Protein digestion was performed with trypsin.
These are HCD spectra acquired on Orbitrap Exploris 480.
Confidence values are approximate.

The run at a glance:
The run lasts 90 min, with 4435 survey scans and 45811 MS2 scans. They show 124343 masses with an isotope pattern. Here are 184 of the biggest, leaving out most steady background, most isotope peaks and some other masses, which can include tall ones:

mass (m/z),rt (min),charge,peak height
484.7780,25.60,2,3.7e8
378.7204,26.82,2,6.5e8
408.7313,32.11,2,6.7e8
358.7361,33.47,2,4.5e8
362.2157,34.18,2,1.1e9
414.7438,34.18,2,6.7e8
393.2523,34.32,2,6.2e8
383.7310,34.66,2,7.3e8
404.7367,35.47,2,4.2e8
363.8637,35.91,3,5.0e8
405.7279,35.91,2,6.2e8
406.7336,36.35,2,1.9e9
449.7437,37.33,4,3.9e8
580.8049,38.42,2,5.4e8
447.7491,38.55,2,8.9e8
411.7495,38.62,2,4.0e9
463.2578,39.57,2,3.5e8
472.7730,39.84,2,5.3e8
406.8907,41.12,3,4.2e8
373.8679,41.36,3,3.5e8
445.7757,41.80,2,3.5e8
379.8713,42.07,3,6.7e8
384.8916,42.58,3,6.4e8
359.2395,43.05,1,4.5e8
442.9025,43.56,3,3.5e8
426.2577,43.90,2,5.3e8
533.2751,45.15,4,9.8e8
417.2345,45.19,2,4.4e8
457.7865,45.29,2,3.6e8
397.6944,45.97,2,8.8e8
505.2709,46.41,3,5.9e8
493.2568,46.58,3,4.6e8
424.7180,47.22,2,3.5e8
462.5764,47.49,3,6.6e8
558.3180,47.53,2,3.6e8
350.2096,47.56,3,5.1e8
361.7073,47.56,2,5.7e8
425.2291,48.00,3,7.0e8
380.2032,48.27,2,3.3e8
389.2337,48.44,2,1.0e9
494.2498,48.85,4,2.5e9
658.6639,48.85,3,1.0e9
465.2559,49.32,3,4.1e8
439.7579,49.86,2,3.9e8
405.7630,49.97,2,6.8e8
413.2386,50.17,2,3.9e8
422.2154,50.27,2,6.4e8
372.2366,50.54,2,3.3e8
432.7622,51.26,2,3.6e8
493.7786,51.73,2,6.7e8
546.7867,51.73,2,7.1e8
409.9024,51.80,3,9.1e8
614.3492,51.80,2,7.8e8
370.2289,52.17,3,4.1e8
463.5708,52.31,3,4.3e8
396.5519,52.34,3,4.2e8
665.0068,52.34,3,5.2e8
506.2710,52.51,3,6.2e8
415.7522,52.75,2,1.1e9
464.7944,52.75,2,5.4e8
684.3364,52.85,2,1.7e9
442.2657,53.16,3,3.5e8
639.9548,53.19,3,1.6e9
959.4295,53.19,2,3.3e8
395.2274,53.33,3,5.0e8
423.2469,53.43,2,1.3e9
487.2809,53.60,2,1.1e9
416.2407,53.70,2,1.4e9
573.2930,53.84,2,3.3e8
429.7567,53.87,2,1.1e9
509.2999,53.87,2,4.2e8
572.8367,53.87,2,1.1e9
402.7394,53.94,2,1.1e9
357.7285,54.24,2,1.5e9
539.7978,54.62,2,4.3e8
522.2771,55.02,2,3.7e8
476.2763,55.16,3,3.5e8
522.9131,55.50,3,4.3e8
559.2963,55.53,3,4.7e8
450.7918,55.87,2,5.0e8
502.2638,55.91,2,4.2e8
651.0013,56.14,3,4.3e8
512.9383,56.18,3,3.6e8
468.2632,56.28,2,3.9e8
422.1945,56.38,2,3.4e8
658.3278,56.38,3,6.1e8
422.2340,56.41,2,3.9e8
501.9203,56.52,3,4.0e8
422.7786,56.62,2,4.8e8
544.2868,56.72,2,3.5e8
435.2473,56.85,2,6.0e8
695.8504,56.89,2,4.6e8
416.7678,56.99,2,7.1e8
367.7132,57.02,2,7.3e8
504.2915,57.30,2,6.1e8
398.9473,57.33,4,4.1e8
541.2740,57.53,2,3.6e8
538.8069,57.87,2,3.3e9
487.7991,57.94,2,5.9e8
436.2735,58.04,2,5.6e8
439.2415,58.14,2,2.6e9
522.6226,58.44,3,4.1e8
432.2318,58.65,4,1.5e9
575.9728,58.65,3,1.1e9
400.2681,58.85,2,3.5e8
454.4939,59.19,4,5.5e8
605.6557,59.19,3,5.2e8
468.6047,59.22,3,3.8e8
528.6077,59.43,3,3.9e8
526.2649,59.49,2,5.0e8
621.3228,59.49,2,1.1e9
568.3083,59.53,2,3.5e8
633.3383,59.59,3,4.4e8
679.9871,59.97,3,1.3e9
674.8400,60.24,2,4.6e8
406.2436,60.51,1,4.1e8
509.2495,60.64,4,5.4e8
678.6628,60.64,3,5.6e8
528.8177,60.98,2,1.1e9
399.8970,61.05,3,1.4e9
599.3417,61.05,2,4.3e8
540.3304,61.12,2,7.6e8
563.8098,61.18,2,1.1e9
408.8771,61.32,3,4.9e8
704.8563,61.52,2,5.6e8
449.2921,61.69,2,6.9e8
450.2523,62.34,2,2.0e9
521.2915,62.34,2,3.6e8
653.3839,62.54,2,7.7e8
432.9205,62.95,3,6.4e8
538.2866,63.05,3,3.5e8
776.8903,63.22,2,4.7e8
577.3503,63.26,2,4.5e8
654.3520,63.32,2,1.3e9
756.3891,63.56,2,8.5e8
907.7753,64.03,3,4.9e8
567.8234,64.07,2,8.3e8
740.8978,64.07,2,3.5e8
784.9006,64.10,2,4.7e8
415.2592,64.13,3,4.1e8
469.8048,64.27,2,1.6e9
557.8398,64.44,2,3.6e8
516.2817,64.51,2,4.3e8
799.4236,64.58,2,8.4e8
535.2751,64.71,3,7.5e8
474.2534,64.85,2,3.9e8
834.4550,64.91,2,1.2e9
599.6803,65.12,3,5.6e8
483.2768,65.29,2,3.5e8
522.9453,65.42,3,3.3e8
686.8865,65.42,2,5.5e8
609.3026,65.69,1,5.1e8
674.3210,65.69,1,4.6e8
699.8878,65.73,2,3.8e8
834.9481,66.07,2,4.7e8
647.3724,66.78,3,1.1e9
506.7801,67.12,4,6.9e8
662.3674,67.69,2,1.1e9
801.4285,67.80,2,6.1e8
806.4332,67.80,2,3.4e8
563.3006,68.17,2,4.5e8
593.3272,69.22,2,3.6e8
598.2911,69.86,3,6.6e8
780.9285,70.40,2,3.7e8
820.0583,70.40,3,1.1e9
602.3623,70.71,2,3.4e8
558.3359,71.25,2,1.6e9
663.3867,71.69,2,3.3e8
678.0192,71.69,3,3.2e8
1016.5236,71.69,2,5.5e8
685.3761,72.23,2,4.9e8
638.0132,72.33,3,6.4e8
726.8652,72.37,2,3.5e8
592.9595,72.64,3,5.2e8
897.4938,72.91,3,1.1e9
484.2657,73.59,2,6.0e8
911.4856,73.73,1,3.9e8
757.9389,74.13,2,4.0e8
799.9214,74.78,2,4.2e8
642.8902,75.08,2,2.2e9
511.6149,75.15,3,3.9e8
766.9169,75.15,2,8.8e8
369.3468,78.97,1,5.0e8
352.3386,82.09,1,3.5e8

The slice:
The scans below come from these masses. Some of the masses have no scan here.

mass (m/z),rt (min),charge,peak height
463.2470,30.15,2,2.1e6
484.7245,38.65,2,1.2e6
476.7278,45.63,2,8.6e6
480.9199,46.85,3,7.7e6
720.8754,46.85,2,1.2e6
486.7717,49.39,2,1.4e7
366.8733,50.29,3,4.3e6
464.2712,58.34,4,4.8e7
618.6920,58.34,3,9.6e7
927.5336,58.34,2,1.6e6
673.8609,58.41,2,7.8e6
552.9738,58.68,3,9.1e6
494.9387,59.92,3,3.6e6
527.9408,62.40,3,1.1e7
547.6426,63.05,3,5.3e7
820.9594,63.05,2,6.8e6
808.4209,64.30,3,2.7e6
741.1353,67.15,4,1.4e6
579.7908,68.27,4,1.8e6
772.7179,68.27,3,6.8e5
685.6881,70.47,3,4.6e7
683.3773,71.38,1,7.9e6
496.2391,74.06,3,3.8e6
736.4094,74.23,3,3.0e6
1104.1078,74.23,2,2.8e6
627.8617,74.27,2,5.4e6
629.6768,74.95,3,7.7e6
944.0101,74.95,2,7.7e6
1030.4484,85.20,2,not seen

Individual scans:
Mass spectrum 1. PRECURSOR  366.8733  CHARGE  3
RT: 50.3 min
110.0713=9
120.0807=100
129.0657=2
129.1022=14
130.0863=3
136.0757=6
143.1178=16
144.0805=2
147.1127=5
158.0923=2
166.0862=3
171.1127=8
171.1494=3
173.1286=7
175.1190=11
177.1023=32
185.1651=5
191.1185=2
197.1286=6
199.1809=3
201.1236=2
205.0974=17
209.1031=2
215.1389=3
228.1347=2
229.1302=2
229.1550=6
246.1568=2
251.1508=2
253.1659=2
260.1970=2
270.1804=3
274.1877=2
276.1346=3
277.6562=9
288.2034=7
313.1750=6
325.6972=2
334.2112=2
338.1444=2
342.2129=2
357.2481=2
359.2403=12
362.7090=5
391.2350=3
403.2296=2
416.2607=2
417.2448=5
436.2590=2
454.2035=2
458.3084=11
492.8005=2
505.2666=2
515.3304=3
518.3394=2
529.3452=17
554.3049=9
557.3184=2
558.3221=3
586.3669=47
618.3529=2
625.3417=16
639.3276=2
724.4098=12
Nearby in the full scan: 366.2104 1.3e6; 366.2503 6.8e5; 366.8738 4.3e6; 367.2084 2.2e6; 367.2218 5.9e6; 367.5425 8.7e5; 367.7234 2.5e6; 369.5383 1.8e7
Possible peptides:
1. GFAVVAHEIR 0.99
Ions assigned: H immonium (110.0713), F immonium (120.0807), internal AV-CO (143.1178), y1-NH3+ (158.0923), internal AV (171.1127), y1+ (175.1190), a2+ (177.1023), b2+ (205.0974), internal AH (209.1031), internal AVV (270.1804), b3+ (276.1346), y4++ (277.6562), y2+ (288.2034), y5++ (313.1750), internal AHE (338.1444), y6++ (362.7090), y3+ (417.2448), y4+ (554.3049), y5+ (625.3417), y6+ (724.4098)

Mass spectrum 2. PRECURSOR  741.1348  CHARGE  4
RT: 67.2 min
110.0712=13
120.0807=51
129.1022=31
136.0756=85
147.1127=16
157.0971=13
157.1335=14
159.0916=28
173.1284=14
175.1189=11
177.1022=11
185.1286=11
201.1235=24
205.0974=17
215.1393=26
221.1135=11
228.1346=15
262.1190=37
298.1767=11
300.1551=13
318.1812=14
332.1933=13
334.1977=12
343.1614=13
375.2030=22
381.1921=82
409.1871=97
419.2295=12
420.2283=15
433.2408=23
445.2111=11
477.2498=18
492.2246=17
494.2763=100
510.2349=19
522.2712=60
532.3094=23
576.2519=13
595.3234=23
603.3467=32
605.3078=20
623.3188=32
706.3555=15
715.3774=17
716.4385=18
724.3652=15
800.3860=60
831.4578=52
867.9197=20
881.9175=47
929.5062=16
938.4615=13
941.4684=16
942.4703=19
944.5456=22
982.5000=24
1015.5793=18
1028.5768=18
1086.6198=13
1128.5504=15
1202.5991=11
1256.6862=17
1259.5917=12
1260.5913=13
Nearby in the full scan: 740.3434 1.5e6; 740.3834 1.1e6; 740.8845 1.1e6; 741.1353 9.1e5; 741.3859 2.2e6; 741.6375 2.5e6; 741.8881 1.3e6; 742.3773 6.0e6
Possible peptides:
1. ISHTYIKPEEASDAGYLAAIDLAVTGGAK 0.99
Ions assigned: H immonium (110.0712), y1-H2O+ (129.1022), Y immonium (136.0756), y1+ (147.1127), a2+ (173.1284), b2+ (201.1235), internal AID (300.1551), y4+ (332.1933), internal YLAA (419.2295), y5+ (433.2408), y6+ (532.3094), y7+ (603.3467), b6+ (715.3774), b15++ (800.3860), y9+ (831.4578), b16++ (881.9175), b17++ (938.4615), y10+ (944.5456), y11+ (1015.5793), y12+ (1086.6198)

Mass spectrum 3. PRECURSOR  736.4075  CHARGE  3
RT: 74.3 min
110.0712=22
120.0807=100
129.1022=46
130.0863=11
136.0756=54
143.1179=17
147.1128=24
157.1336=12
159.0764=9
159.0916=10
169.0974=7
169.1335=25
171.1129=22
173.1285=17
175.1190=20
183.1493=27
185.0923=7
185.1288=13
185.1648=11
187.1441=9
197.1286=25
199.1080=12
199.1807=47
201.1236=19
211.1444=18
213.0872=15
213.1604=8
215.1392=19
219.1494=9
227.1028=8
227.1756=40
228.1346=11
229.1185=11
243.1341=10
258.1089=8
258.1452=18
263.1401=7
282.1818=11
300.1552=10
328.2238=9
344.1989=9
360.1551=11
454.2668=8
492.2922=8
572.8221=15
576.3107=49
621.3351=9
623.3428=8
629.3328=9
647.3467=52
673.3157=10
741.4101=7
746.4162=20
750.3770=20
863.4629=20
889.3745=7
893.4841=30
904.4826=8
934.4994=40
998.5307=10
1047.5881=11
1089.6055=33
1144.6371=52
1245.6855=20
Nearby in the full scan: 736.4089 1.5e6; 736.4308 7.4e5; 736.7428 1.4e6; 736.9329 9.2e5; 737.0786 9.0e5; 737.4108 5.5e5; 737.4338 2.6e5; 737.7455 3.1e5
Possible peptides:
1. TGVLTPTAYLTPVFVAGSTVGR 0.90
Ions assigned: F immonium (120.0807), Y immonium (136.0756), b2+ (159.0764), y1+ (175.1190), internal VAG (228.1346), b3+ (258.1452), internal TPT (300.1552), internal PVF (344.1989), b5-H2O+ (454.2668), y6+ (576.3107), y7-H2O+ (629.3328), y7+ (647.3467), b8+ (741.4101), y8+ (746.4162), y9+ (893.4841), b9+ (904.4826), y11+ (1089.6055)

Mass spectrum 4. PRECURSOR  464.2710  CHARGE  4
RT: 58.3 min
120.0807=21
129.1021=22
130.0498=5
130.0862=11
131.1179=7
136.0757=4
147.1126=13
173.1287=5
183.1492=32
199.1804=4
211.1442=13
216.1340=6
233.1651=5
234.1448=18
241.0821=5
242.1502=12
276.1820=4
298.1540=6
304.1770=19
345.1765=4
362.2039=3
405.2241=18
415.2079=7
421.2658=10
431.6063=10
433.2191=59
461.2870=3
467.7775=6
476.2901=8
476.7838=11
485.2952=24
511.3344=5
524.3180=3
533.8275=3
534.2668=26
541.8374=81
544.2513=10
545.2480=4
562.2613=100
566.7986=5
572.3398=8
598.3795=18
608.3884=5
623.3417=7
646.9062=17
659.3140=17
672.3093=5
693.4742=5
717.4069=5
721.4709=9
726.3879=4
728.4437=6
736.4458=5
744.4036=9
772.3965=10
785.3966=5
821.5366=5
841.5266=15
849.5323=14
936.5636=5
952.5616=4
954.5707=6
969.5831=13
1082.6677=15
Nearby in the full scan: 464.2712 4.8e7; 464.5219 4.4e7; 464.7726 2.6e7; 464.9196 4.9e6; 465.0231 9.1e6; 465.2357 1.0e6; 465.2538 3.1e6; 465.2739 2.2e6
Possible peptides:
1. RFEEPILQIRPLQSK 0.99
Ions assigned: F immonium (120.0807), y1-H2O+ (129.1021), y1-NH3+ (130.0862), y1+ (147.1126), internal PI-CO (183.1492), internal PI (211.1442), y2-H2O+ (216.1340), y2+ (234.1448), internal LQ (242.1502), a2+ (276.1820), b2+ (304.1770), y3-NH3+ (345.1765), y3+ (362.2039), a3+ (405.2241), b3-H2O+ (415.2079), y7++ (421.2658), y11+++ (431.6063), b3+ (433.2191), y8-H2O++ (476.2901), y8-NH3++ (476.7838), y8++ (485.2952), internal LQIR (511.3344), a4+ (534.2668), y9++ (541.8374), b4-H2O+ (544.2513), b4+ (562.2613), y5+ (572.3398), y10++ (598.3795), y11++ (646.9062), b5+ (659.3140), internal PILQIR (721.4709), y6+ (728.4437), a6+ (744.4036), b6+ (772.3965), y7+ (841.5266), y8-NH3+ (952.5616), y8+ (969.5831), y9+ (1082.6677)

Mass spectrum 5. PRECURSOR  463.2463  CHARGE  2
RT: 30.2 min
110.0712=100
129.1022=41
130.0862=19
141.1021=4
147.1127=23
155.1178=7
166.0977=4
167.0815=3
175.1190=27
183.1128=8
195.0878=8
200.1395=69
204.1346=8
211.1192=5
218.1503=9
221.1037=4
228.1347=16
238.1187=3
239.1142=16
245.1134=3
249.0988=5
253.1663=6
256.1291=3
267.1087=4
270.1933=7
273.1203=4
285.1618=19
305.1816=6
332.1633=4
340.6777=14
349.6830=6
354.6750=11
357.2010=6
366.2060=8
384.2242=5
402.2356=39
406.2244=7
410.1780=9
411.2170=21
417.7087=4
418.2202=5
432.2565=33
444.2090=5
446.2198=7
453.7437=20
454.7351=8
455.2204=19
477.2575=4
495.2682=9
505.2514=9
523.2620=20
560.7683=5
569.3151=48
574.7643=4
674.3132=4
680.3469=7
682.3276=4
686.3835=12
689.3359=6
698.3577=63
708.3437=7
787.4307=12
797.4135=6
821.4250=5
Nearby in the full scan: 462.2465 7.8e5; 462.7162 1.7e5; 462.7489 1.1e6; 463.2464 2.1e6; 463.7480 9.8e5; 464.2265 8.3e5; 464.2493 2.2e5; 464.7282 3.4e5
Possible peptides:
1. NIEHGTVR 0.99
Ions assigned: H immonium (110.0712), y1+ (175.1190), internal HG (195.0878), a2+ (200.1395), b2+ (228.1347), internal EH-CO (239.1142), internal EH-H2O (249.0988), internal EH (267.1087), y5++ (285.1618), y6-H2O++ (340.6777), y6++ (349.6830), y7++ (406.2244), y4+ (432.2565), prec-NH3++ (454.7351), y5+ (569.3151), y6-H2O+ (680.3469), y6+ (698.3577)

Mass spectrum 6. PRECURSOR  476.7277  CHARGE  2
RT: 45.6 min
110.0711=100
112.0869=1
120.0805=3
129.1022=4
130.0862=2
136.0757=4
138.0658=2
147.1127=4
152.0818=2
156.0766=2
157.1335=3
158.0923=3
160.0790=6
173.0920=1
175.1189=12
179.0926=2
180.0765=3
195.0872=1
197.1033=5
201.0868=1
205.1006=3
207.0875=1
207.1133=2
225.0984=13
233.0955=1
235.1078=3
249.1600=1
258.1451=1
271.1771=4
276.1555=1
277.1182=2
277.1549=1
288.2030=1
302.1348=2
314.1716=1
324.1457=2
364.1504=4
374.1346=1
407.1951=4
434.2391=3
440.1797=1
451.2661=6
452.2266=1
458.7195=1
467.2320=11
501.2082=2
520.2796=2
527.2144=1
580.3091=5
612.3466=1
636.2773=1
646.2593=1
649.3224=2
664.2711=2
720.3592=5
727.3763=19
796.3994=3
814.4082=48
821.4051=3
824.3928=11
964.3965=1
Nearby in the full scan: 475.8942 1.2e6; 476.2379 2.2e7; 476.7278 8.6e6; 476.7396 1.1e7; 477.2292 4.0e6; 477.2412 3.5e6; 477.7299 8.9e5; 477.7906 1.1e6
Possible peptides:
1. MTAEIMEK 0.90
Ions assigned: y1-H2O+ (129.1022), y1-NH3+ (130.0862), y1+ (147.1127), a2+ (205.1006), b2+ (233.0955), y2-H2O+ (258.1451), y2+ (276.1555), y3+ (407.1951), y4+ (520.2796), y5+ (649.3224), y6+ (720.3592), y7+ (821.4051)

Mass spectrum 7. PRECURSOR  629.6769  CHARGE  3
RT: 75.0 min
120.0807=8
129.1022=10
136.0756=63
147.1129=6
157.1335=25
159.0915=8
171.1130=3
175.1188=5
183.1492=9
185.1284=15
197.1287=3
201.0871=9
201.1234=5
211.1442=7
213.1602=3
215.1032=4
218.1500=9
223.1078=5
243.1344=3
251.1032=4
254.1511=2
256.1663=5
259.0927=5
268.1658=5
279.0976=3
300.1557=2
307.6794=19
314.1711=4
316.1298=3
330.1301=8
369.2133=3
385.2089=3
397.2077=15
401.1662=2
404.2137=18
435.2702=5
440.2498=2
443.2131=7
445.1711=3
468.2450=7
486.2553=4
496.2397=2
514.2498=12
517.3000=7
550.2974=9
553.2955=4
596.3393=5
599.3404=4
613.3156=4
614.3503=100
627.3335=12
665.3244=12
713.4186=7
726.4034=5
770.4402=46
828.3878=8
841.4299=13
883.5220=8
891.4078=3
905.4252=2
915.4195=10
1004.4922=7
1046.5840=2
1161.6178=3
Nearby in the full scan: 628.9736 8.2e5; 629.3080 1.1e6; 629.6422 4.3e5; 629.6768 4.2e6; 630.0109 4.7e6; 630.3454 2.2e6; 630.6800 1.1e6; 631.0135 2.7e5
Possible peptides:
1. ALAEEIVDYLGVPLGEAK 0.99
Ions assigned: y1-H2O+ (129.1022), Y immonium (136.0756), y1+ (147.1129), a2+ (157.1335), internal LG (171.1130), internal PL-CO (183.1492), b2+ (185.1284), internal VP (197.1287), internal AE (201.0871), y2-NH3+ (201.1234), internal PL (211.1442), internal IV (213.1602), internal VD (215.1032), y2+ (218.1500), internal EI (243.1344), internal DY-CO (251.1032), internal GVP (254.1511), b3+ (256.1663), internal EE (259.0927), internal PLG (268.1658), internal DY (279.0976), internal LGE (300.1557), y6++ (307.6794), internal LAE (314.1711), internal AEE (330.1301), b4+ (385.2089), internal PLGE (397.2077), y4+ (404.2137), internal LAEE (443.2131), internal PLGEA (468.2450), a5+ (486.2553), b5-H2O+ (496.2397), b5+ (514.2498), y5+ (517.3000), y6-H2O+ (596.3393), a6+ (599.3404), y6+ (614.3503), b6+ (627.3335), y7+ (713.4186), b7+ (726.4034), y8+ (770.4402), b8+ (841.4299), y9+ (883.5220), b9+ (1004.4922), y10+ (1046.5840), y11+ (1161.6178)

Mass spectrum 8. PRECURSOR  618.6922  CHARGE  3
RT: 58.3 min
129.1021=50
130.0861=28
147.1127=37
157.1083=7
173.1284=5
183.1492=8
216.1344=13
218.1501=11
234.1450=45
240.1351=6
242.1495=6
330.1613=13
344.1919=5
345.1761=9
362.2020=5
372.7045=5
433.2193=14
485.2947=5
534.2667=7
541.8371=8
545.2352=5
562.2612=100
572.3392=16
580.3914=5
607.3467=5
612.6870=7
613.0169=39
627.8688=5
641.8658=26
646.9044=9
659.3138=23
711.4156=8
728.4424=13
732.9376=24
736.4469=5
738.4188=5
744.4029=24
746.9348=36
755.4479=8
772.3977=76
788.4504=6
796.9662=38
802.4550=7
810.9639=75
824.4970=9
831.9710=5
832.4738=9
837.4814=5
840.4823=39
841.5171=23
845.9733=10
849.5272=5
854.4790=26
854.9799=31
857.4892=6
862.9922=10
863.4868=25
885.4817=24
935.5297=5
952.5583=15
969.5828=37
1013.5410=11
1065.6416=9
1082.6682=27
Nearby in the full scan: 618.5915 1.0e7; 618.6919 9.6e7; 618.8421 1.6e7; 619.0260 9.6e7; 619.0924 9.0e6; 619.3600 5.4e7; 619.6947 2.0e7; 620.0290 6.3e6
Same neutral mass as scan 4, in a different charge state and at about the same time. Recurring here: that scan's y5+, y6+, y7+, y8+, y8++, y9+, y9++ and y11++.
Possible peptides:
1. RFEEPILQIRPLQSK 0.99
Ions assigned: y1-H2O+ (129.1021), y1-NH3+ (130.0861), y1+ (147.1127), y2-H2O+ (216.1344), y2+ (234.1450), internal LQ (242.1495), b5++ (330.1613), y3-H2O+ (344.1919), y3-NH3+ (345.1761), y3+ (362.2020), b3+ (433.2193), y8++ (485.2947), a4+ (534.2667), y9++ (541.8371), b4-NH3+ (545.2352), b4+ (562.2612), y5+ (572.3392), prec-H2O+++ (612.6870), prec-NH3+++ (613.0169), b10++ (641.8658), y11++ (646.9044), b5+ (659.3138), y6+ (728.4424), b12-NH3++ (738.4188), a6+ (744.4029), b12++ (746.9348), b6+ (772.3977), b13-NH3++ (802.4550), b13++ (810.9639), y7-NH3+ (824.4970), y14-H2O++ (840.4823), y7+ (841.5171), b14-NH3++ (845.9733), b14++ (854.4790), b14++ iso1 (854.9799), a7+ (857.4892), b7+ (885.4817), y8-NH3+ (952.5583), y8+ (969.5828), b8+ (1013.5410), y9-NH3+ (1065.6416), y9+ (1082.6682)

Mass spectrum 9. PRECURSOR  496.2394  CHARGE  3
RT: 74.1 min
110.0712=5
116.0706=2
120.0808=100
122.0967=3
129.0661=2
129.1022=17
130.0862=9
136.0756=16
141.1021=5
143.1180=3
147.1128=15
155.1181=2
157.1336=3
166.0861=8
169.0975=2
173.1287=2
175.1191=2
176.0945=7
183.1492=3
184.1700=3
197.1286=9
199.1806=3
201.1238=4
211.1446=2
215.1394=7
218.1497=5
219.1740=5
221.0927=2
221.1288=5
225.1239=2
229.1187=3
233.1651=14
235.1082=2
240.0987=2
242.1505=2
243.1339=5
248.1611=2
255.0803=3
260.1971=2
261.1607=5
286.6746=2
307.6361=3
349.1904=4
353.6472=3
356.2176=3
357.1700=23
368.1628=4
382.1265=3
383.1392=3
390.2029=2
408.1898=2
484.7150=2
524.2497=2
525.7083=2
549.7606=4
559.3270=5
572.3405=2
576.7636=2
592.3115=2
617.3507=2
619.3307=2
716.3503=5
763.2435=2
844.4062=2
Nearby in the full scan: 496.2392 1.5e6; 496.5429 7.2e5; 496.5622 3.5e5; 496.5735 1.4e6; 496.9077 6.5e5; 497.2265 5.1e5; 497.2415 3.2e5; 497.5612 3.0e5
Possible peptides: unidentified

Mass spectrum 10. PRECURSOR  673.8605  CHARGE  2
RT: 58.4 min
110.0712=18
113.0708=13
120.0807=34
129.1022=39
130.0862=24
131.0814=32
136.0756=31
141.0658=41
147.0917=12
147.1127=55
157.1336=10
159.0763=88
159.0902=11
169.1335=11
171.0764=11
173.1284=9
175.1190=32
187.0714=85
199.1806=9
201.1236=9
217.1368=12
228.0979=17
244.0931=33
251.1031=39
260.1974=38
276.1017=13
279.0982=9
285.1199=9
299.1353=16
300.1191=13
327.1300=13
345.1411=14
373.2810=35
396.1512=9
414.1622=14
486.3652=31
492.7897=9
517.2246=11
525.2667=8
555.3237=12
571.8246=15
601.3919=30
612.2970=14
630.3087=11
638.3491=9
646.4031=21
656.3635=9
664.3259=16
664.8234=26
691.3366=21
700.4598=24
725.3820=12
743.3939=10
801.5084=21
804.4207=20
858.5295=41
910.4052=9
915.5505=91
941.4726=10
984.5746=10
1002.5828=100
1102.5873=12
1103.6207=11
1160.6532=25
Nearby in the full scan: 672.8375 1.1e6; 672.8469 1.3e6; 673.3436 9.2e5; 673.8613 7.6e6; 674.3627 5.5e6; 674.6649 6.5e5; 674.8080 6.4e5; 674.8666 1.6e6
Possible peptides:
1. GEGTSGGTVDILLK 0.99
Ions assigned: y1-H2O+ (129.1022), y1-NH3+ (130.0862), y1+ (147.1127), a2+ (159.0763), internal TV-CO (173.1284), b2+ (187.0714), internal TV (201.1236), b3+ (244.0931), y2+ (260.1974), b4-H2O+ (327.1300), b4+ (345.1411), y3+ (373.2810), b5-H2O+ (414.1622), y4+ (486.3652), y10-H2O++ (492.7897), y12-H2O++ (571.8246), y5+ (601.3919), y6+ (700.4598), y7+ (801.5084), y8+ (858.5295), y9+ (915.5505), y10-H2O+ (984.5746), y10+ (1002.5828), y11+ (1103.6207), y12+ (1160.6532)

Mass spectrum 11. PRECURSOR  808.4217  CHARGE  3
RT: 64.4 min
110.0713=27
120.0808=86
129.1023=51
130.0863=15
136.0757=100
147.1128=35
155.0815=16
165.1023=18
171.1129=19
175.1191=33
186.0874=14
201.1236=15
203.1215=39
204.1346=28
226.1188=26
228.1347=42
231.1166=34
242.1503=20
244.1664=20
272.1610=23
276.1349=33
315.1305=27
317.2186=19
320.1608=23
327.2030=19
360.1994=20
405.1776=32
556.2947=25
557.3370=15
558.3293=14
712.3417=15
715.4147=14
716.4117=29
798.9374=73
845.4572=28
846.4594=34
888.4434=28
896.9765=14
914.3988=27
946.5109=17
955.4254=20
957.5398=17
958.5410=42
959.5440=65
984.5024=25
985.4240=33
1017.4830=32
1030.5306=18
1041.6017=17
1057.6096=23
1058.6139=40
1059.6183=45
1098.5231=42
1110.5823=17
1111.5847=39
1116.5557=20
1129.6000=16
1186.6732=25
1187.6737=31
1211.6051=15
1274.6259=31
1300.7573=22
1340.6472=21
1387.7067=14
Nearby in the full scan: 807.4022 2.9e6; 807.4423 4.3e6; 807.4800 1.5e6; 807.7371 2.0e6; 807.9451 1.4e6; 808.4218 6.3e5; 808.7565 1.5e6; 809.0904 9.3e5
Possible peptides:
1. IGTMEVESALVDHPSVAEAAVIGK 0.90
Ions assigned: H immonium (110.0713), y1-H2O+ (129.1023), y1-NH3+ (130.0863), y1+ (147.1128), b2+ (171.1129), y2+ (204.1346), y5++ (244.1664), b3+ (272.1610), y3+ (317.2186), y18++ (896.9765), y19++ (946.5109), y11+ (1041.6017)
Likely co-fragmented peptide: FQEILAYEFDGQR [z=2] - y1+ (175.1191), b2+ (276.1349), y3+ (360.1994), b3+ (405.1776), y7+ (914.3988), y9+ (1098.5231), y10+ (1211.6051), y11+ (1340.6472)

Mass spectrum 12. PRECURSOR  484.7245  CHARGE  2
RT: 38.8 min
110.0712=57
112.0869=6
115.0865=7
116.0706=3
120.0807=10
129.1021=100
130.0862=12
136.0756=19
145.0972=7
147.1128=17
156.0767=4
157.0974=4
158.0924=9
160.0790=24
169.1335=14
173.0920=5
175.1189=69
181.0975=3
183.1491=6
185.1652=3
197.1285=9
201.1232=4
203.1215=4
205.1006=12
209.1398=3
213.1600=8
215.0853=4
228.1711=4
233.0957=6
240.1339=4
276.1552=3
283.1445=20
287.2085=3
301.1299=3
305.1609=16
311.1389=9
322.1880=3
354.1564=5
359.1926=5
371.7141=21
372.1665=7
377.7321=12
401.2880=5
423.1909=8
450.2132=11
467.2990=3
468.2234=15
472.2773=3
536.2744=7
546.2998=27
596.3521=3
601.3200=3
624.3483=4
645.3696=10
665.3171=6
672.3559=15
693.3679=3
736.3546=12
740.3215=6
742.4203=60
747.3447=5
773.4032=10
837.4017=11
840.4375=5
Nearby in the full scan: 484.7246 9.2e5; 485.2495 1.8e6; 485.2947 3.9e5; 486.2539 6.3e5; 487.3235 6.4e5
Relative to scan 6, the neutral mass is about 15.99 Da heavier. Shared peaks include that scan's b2+, y1+ and y2+. Shifted by that mass: that scan's y3+ to 423.1909, y4+ to 536.2744, y5+ to 665.3171, y6+ to 736.3546, y7+ to 837.4017.
Possible peptides:
1. MTAEIM[Oxidation]EK 0.90
Ions assigned: y1-H2O+ (129.1021), y1-NH3+ (130.0862), y1+ (147.1128), a2+ (205.1006), b2-H2O+ (215.0853), b2+ (233.0957), y2+ (276.1552), y3-CH4SO+ (359.1926), y3+ (423.1909), y4-CH4SO+ (472.2773), y4+ (536.2744), y5-CH4SO+ (601.3200), y5+ (665.3171), y6-CH4SO+ (672.3559), y6+ (736.3546), y7-CH4SO+ (773.4032), y7+ (837.4017)

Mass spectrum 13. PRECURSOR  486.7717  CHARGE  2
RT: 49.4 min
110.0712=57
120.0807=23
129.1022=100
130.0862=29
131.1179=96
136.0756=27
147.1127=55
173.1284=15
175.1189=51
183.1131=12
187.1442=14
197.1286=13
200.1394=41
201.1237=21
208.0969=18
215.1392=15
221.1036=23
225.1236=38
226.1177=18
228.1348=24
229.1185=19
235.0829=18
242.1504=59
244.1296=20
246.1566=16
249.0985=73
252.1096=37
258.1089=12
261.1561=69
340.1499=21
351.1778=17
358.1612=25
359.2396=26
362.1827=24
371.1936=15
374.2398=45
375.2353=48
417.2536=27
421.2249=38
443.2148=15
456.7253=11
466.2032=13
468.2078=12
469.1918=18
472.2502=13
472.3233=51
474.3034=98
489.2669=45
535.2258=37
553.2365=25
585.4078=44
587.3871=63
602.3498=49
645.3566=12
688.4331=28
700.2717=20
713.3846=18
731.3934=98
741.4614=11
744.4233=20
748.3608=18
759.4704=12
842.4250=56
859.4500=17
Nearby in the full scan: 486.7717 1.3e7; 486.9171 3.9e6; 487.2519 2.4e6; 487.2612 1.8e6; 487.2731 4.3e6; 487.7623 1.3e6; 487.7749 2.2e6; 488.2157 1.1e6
Possible peptides:
1. LQELDLNK 0.99
Ions assigned: y1-H2O+ (129.1022), y1-NH3+ (130.0862), y1+ (147.1127), b2-NH3+ (225.1236), b2+ (242.1504), y2-NH3+ (244.1296), y2+ (261.1561), internal ELD-H2O (340.1499), internal ELD (358.1612), b3+ (371.1936), y3+ (374.2398), y7-H2O++ (421.2249), y4+ (489.2669), y5+ (602.3498), y6-H2O+ (713.3846), y6+ (731.3934), y7-NH3+ (842.4250), y7+ (859.4500)

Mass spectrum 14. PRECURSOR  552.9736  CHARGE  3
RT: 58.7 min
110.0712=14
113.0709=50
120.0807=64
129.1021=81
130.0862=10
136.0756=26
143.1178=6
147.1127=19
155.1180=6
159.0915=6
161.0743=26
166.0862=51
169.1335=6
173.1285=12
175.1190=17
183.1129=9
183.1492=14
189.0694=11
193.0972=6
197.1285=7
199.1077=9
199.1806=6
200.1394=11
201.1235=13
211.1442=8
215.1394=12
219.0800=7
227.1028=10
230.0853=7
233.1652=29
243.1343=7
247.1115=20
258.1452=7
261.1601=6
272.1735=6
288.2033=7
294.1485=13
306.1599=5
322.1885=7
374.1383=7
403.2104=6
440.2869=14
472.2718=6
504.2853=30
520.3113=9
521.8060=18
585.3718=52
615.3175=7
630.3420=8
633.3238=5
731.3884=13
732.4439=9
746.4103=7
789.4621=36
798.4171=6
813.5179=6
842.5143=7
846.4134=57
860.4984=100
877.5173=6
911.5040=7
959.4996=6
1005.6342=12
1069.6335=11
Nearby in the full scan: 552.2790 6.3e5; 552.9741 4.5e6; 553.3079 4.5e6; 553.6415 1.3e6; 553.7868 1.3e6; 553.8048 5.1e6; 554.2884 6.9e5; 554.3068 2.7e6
Possible peptides:
1. GMEAAKPILLEPIM[Oxidation]K 0.90
Ions assigned: y1-H2O+ (129.1021), y1-NH3+ (130.0862), y1+ (147.1127), a2+ (161.0743), b2+ (189.0694), y2+ (294.1485), y4-CH4SO+ (440.2869), y4+ (504.2853), y5-H2O+ (615.3175), y5+ (633.3238), y6+ (746.4103), b8+ (798.4171), b9+ (911.5040), y9-CH4SO+ (1005.6342), y9+ (1069.6335)
Likely co-fragmented peptide: VM[Oxidation]AGFPVTIR [z=2] - y1+ (175.1190), b2+ (247.1115), y2+ (288.2033), y5+ (585.3718), y6+ (732.4439), y7+ (789.4621), y8+ (860.4984)

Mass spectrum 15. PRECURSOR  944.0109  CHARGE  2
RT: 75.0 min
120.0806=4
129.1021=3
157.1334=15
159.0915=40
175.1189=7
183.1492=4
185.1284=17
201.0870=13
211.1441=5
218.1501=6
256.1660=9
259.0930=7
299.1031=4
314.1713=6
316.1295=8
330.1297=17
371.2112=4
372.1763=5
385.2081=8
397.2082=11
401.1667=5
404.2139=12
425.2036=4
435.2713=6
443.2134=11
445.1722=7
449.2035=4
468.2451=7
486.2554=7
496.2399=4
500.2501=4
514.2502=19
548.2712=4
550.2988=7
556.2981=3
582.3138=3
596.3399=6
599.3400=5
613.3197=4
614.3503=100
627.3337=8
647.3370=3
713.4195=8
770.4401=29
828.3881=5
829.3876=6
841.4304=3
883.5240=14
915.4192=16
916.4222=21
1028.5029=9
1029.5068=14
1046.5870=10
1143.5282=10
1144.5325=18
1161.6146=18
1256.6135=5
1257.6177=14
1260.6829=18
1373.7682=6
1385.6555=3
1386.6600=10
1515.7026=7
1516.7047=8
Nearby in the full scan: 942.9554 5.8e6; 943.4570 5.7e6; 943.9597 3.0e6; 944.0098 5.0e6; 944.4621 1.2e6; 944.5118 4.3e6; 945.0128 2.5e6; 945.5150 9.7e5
The same neutral mass as scan 7, at another charge and at about the same time. The peaks in common include that scan's y2+, y4+, y6+, y7+, y8+, y9+, y10+ and y11+.
Possible peptides:
1. ALAEEIVDYLGVPLGEAK 0.99
Ions assigned: y1-H2O+ (129.1021), a2+ (157.1334), internal PL-CO (183.1492), b2+ (185.1284), internal AE (201.0870), internal PL (211.1441), y2+ (218.1501), b3+ (256.1660), internal EE (259.0930), internal LAE (314.1713), internal AEE (330.1297), internal EEI (372.1763), b4+ (385.2081), internal PLGE (397.2082), y4+ (404.2139), internal LAEE (443.2134), internal DYLG (449.2035), internal PLGEA (468.2451), a5+ (486.2554), b5-H2O+ (496.2399), b5+ (514.2502), y6-H2O+ (596.3399), a6+ (599.3400), y6+ (614.3503), b6+ (627.3337), y7+ (713.4195), y8+ (770.4401), b8+ (841.4304), y9+ (883.5240), y10+ (1046.5870), y11+ (1161.6146), y12+ (1260.6829), y13+ (1373.7682)
Likely co-fragmented peptide: ALWEELDISYDDFIR [z=2] - y1+ (175.1189), y3+ (435.2713), b4+ (500.2501), y4+ (550.2988), y6+ (828.3881), y7+ (915.4192), y8+ (1028.5029), y9+ (1143.5282), y10+ (1256.6135), y11+ (1385.6555)

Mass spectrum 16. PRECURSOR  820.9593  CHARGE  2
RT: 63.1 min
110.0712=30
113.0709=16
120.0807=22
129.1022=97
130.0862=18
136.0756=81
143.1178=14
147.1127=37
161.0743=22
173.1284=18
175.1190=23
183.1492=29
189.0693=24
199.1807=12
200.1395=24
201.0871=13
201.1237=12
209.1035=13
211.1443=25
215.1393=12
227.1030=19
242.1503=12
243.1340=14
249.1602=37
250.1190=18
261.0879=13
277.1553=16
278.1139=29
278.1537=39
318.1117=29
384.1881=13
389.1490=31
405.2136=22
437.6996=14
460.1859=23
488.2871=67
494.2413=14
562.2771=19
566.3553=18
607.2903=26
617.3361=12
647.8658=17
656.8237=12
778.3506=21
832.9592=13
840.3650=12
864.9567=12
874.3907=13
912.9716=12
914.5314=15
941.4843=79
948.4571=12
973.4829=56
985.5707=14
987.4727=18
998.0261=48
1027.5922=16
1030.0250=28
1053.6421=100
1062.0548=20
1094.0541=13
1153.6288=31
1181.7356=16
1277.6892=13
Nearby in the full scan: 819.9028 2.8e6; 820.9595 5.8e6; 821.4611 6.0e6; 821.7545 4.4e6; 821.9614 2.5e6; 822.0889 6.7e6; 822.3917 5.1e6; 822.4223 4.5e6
Against scan 14, the neutral mass is about 15.99 Da lighter. Recurring here: that scan's b2+ and y1+. Shifted by that mass: scan 14's y2+ to 278.1537, y4+ to 488.2871, y5+ to 617.3361, y9+ to 1053.6421.
Possible peptides:
1. GMEAAKPILLEPIMK 0.99
Ions assigned: y1-H2O+ (129.1022), y1-NH3+ (130.0862), y1+ (147.1127), a2+ (161.0743), b2+ (189.0693), y2+ (278.1537), b3+ (318.1117), b4+ (389.1490), b5+ (460.1859), y4+ (488.2871), internal PILLE (566.3553), y5+ (617.3361), y9+ (1053.6421), b11+ (1153.6288), y10+ (1181.7356)

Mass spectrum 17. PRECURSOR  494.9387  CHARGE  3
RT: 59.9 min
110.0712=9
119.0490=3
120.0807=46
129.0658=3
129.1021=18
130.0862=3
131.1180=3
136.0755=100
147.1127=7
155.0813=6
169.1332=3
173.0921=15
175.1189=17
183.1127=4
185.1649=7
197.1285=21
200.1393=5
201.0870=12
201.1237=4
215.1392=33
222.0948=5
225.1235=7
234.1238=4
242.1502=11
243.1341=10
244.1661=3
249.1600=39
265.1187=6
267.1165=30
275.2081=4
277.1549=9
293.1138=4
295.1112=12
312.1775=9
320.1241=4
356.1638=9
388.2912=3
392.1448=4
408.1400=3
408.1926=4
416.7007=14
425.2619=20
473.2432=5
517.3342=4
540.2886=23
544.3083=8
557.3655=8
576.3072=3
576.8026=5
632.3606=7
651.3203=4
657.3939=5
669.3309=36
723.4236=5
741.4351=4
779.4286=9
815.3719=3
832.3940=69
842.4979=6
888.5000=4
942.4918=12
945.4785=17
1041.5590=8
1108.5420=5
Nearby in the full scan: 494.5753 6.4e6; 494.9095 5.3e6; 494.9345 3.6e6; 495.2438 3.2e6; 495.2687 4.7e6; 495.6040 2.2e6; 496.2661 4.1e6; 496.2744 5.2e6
Possible peptides:
1. NPLLQEMLGDKPK 0.70
Ions assigned: y1-H2O+ (129.1021), y1-NH3+ (130.0862), y1+ (147.1127), y2+ (244.1661), y5+ (544.3083), y6+ (657.3939)
Likely co-fragmented peptide: ELMYIYEDLHR [z=3] - y1+ (175.1189), b2+ (243.1341), y2+ (312.1775), y3+ (425.2619), y4+ (540.2886), y5+ (669.3309), y6+ (832.3940), y7+ (945.4785), y8+ (1108.5420)

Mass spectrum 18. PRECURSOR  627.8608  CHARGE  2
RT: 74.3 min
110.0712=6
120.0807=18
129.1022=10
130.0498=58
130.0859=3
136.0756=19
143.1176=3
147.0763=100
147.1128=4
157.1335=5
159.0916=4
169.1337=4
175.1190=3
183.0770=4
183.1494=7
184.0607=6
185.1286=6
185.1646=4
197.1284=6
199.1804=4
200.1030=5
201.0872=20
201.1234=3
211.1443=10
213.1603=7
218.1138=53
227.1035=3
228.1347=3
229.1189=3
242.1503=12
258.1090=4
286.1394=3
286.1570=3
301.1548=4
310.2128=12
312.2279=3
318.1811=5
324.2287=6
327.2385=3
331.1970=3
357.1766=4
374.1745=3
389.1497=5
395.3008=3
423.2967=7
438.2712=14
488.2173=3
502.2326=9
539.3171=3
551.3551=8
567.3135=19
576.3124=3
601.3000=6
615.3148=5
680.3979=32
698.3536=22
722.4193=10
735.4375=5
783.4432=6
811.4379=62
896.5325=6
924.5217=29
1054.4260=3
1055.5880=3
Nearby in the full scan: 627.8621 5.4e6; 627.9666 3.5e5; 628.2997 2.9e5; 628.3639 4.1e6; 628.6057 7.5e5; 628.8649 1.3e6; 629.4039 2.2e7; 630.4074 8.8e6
Possible peptides:
1. IPIVQEMILAQ 0.99
Ions assigned: y1-NH3+ (130.0498), y1+ (147.0763), internal LA-CO (157.1335), a2+ (183.1494), internal LA (185.1286), internal IV-CO (185.1646), y2-H2O+ (200.1030), y2-NH3+ (201.0872), b2+ (211.1443), internal IV (213.1603), y2+ (218.1138), internal VQ (228.1347), internal QE (258.1090), internal PIV (310.2128), b3+ (324.2287), y3+ (331.1970), internal VQE (357.1766), internal EMI (374.1745), internal QEM (389.1497), a4+ (395.3008), b4+ (423.2967), internal PIVQ (438.2712), internal VQEM (488.2173), internal QEMI (502.2326), b5+ (551.3551), internal PIVQE (567.3135), b6+ (680.3979), internal PIVQEM (698.3536), a7+ (783.4432), b7+ (811.4379), a8+ (896.5325), b8+ (924.5217)

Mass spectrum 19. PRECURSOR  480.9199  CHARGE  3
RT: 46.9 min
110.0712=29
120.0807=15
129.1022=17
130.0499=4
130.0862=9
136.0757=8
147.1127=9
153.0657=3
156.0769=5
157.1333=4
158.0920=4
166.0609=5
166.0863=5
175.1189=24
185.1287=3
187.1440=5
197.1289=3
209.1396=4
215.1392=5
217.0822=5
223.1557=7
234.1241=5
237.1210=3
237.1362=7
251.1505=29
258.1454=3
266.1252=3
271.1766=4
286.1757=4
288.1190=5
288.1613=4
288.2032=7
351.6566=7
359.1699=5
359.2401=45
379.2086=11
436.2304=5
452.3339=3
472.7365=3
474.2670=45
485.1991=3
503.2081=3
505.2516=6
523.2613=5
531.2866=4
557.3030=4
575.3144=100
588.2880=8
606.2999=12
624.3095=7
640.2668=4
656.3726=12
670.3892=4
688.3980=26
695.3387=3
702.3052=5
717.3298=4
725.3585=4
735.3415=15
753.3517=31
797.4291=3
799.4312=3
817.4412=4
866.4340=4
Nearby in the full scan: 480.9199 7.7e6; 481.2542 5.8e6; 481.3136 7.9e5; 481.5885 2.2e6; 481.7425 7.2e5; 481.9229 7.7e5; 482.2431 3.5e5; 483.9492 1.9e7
Possible peptides:
1. LHQGSTEITDAIR 0.99
Ions assigned: H immonium (110.0712), internal AI-CO (157.1333), y1-NH3+ (158.0920), y1+ (175.1189), internal AI (185.1287), internal IT-CO (187.1440), internal IT-H2O (197.1289), internal IT (215.1392), internal TD (217.0822), a2+ (223.1557), b2+ (251.1505), internal HQ (266.1252), y2-NH3+ (271.1766), internal TDA (288.1190), y5++ (288.1613), y2+ (288.2032), y3+ (359.2401), b3+ (379.2086), b4+ (436.2304), y4+ (474.2670), b5-H2O+ (505.2516), b5+ (523.2613), y5-H2O+ (557.3030), y5+ (575.3144), b6-H2O+ (606.2999), b6+ (624.3095), y6-H2O+ (670.3892), y6+ (688.3980), a7+ (725.3585), b7-H2O+ (735.3415), b7+ (753.3517), y7-H2O+ (799.4312), y7+ (817.4412), b8+ (866.4340)

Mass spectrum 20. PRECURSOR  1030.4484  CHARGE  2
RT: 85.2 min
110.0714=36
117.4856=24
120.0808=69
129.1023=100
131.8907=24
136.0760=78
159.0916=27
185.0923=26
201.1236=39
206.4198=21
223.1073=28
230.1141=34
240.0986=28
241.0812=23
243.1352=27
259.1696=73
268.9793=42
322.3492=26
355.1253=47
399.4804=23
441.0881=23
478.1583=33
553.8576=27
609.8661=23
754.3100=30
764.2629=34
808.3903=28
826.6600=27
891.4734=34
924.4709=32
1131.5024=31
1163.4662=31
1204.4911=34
Possible peptides: no confident match

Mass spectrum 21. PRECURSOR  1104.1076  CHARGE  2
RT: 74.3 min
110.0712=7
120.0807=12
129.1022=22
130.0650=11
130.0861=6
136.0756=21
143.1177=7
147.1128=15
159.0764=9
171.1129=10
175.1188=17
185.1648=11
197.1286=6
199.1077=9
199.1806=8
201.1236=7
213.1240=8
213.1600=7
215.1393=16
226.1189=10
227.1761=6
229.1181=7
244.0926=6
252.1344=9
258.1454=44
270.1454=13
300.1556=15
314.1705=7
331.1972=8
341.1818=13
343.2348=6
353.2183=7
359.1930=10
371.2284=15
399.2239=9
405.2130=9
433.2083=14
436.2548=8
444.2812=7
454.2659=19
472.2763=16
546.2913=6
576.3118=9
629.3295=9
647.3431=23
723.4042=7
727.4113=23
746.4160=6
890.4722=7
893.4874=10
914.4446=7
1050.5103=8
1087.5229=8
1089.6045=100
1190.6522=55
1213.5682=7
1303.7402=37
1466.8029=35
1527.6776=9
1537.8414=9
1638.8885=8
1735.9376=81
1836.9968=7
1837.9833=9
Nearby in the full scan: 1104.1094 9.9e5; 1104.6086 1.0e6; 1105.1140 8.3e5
The same neutral mass as scan 3, in a different charge state and at about the same time. The peaks in common include that scan's b2+, b3+, y1+, y6+, y7+, y8+, y9+ and y11+.
Possible peptides:
1. TGVLTPTAYLTPVFVAGSTVGR 0.99
Ions assigned: F immonium (120.0807), Y immonium (136.0756), internal VA-CO (143.1177), b2+ (159.0764), internal VA (171.1129), y1+ (175.1188), internal VL-CO (185.1648), internal PV (197.1286), internal TP (199.1077), internal TV (201.1236), internal VL (213.1600), internal LT (215.1393), internal PTA-H2O (252.1344), b3+ (258.1454), internal PTA (270.1454), internal TPT (300.1556), a4+ (343.2348), b4-H2O+ (353.2183), b4+ (371.2284), internal PTAY (433.2083), a5+ (444.2812), b5-H2O+ (454.2659), b5+ (472.2763), internal PTAYL (546.2913), y6+ (576.3118), y7+ (647.3431), b8-H2O+ (723.4042), y8+ (746.4160), y9+ (893.4874), y11+ (1089.6045), y12+ (1190.6522), y13+ (1303.7402), y14+ (1466.8029), y15+ (1537.8414), y16+ (1638.8885), y17+ (1735.9376), y18+ (1836.9968)

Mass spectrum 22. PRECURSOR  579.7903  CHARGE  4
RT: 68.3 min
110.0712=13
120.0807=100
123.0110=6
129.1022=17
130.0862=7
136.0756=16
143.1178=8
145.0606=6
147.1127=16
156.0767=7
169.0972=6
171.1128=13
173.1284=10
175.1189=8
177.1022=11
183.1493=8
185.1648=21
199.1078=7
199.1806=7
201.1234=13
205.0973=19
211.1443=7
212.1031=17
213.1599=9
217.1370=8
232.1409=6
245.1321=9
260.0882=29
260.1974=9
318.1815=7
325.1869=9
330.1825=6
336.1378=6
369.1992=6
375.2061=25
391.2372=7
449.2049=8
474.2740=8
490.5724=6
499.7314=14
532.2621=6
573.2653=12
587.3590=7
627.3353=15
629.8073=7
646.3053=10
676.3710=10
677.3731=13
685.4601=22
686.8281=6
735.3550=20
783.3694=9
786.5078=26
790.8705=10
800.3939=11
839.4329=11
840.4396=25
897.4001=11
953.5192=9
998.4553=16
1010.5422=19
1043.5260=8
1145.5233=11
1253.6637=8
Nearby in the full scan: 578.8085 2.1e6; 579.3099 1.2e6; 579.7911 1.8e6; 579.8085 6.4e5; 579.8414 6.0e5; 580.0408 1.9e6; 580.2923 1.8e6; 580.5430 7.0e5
Possible peptides:
1. LSFMGLPTPNLFTGGHNYHGR 0.99
Ions assigned: H immonium (110.0712), F immonium (120.0807), Y immonium (136.0756), a2+ (173.1284), y1+ (175.1189), b2+ (201.1234), y2+ (232.1409), internal PNL (325.1869), b3-H2O+ (330.1825), internal FMG (336.1378), y3+ (369.1992), y8++ (449.2049), y13+++ (490.5724), y9++ (499.7314), y4+ (532.2621), y10++ (573.2653), y11++ (629.8073), y5+ (646.3053), y12++ (686.8281), y13++ (735.3550), y6+ (783.3694), y8+ (897.4001), y9+ (998.4553), y10+ (1145.5233)
Likely co-fragmented peptide: FGLYDAVMLK [z=2] - y1+ (147.1127), b2+ (205.0973), y2+ (260.1974), b3+ (318.1815), y3+ (391.2372), y6+ (676.3710), y7+ (839.4329)

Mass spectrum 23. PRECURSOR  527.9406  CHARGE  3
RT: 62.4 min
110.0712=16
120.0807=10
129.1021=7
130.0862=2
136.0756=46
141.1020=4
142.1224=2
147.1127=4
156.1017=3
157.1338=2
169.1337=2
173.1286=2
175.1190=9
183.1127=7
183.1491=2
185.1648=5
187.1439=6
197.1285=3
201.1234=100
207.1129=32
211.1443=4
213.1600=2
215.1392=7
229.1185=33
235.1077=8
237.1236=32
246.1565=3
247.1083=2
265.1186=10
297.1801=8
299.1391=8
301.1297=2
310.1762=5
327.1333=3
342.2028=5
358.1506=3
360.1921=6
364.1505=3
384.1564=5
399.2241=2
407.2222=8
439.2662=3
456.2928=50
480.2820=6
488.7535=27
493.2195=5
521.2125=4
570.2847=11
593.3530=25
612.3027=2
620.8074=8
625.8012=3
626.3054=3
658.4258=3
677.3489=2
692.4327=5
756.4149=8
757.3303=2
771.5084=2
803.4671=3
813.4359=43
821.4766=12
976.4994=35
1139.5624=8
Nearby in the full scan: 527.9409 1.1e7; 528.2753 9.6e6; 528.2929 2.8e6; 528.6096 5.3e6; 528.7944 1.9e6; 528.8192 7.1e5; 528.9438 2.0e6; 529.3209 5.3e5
Possible peptides:
1. DLLTYYGYHPLAR 0.99
Ions assigned: H immonium (110.0712), Y immonium (136.0756), y1+ (175.1190), internal PL-CO (183.1491), internal LT-CO (187.1439), internal LT-H2O (197.1285), a2+ (201.1234), internal PL (211.1443), internal LT (215.1392), b2+ (229.1185), internal TY-CO (237.1236), y2+ (246.1565), internal TY-H2O (247.1083), internal TY (265.1186), y5++ (297.1801), internal YY-CO (299.1391), internal YH (301.1297), internal YY (327.1333), b3+ (342.2028), internal GYH (358.1506), internal YYG (384.1564), y7++ (407.2222), y4-NH3+ (439.2662), y4+ (456.2928), y8++ (488.7535), internal YGYH (521.2125), y9++ (570.2847), y5+ (593.3530), y10++ (620.8074), y11++ (677.3489), y6+ (756.4149), y7+ (813.4359), y8+ (976.4994), y9+ (1139.5624)

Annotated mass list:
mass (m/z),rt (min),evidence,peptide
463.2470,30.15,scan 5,NIEHGTVR
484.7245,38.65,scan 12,MTAEIM[Oxidation]EK
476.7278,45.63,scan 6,MTAEIMEK
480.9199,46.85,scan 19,LHQGSTEITDAIR
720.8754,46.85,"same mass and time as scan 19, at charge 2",LHQGSTEITDAIR
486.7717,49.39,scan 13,LQELDLNK
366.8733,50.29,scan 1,GFAVVAHEIR
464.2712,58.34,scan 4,RFEEPILQIRPLQSK
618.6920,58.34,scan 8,RFEEPILQIRPLQSK
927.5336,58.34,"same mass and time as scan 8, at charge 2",RFEEPILQIRPLQSK
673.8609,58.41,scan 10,GEGTSGGTVDILLK
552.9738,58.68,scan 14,GMEAAKPILLEPIM[Oxidation]K
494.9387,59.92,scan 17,NPLLQEMLGDKPK (uncertain)
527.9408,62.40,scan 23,DLLTYYGYHPLAR
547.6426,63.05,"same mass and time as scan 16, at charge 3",GMEAAKPILLEPIMK
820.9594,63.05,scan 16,GMEAAKPILLEPIMK
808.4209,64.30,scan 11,IGTMEVESALVDHPSVAEAAVIGK
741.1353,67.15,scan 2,ISHTYIKPEEASDAGYLAAIDLAVTGGAK
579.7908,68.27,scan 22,LSFMGLPTPNLFTGGHNYHGR
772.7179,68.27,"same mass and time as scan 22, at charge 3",LSFMGLPTPNLFTGGHNYHGR
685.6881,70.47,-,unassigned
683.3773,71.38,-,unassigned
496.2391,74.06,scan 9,unassigned
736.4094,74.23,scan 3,TGVLTPTAYLTPVFVAGSTVGR
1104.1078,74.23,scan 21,TGVLTPTAYLTPVFVAGSTVGR
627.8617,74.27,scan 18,IPIVQEMILAQ
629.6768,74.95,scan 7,ALAEEIVDYLGVPLGEAK
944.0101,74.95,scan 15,ALAEEIVDYLGVPLGEAK
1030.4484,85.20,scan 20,unassigned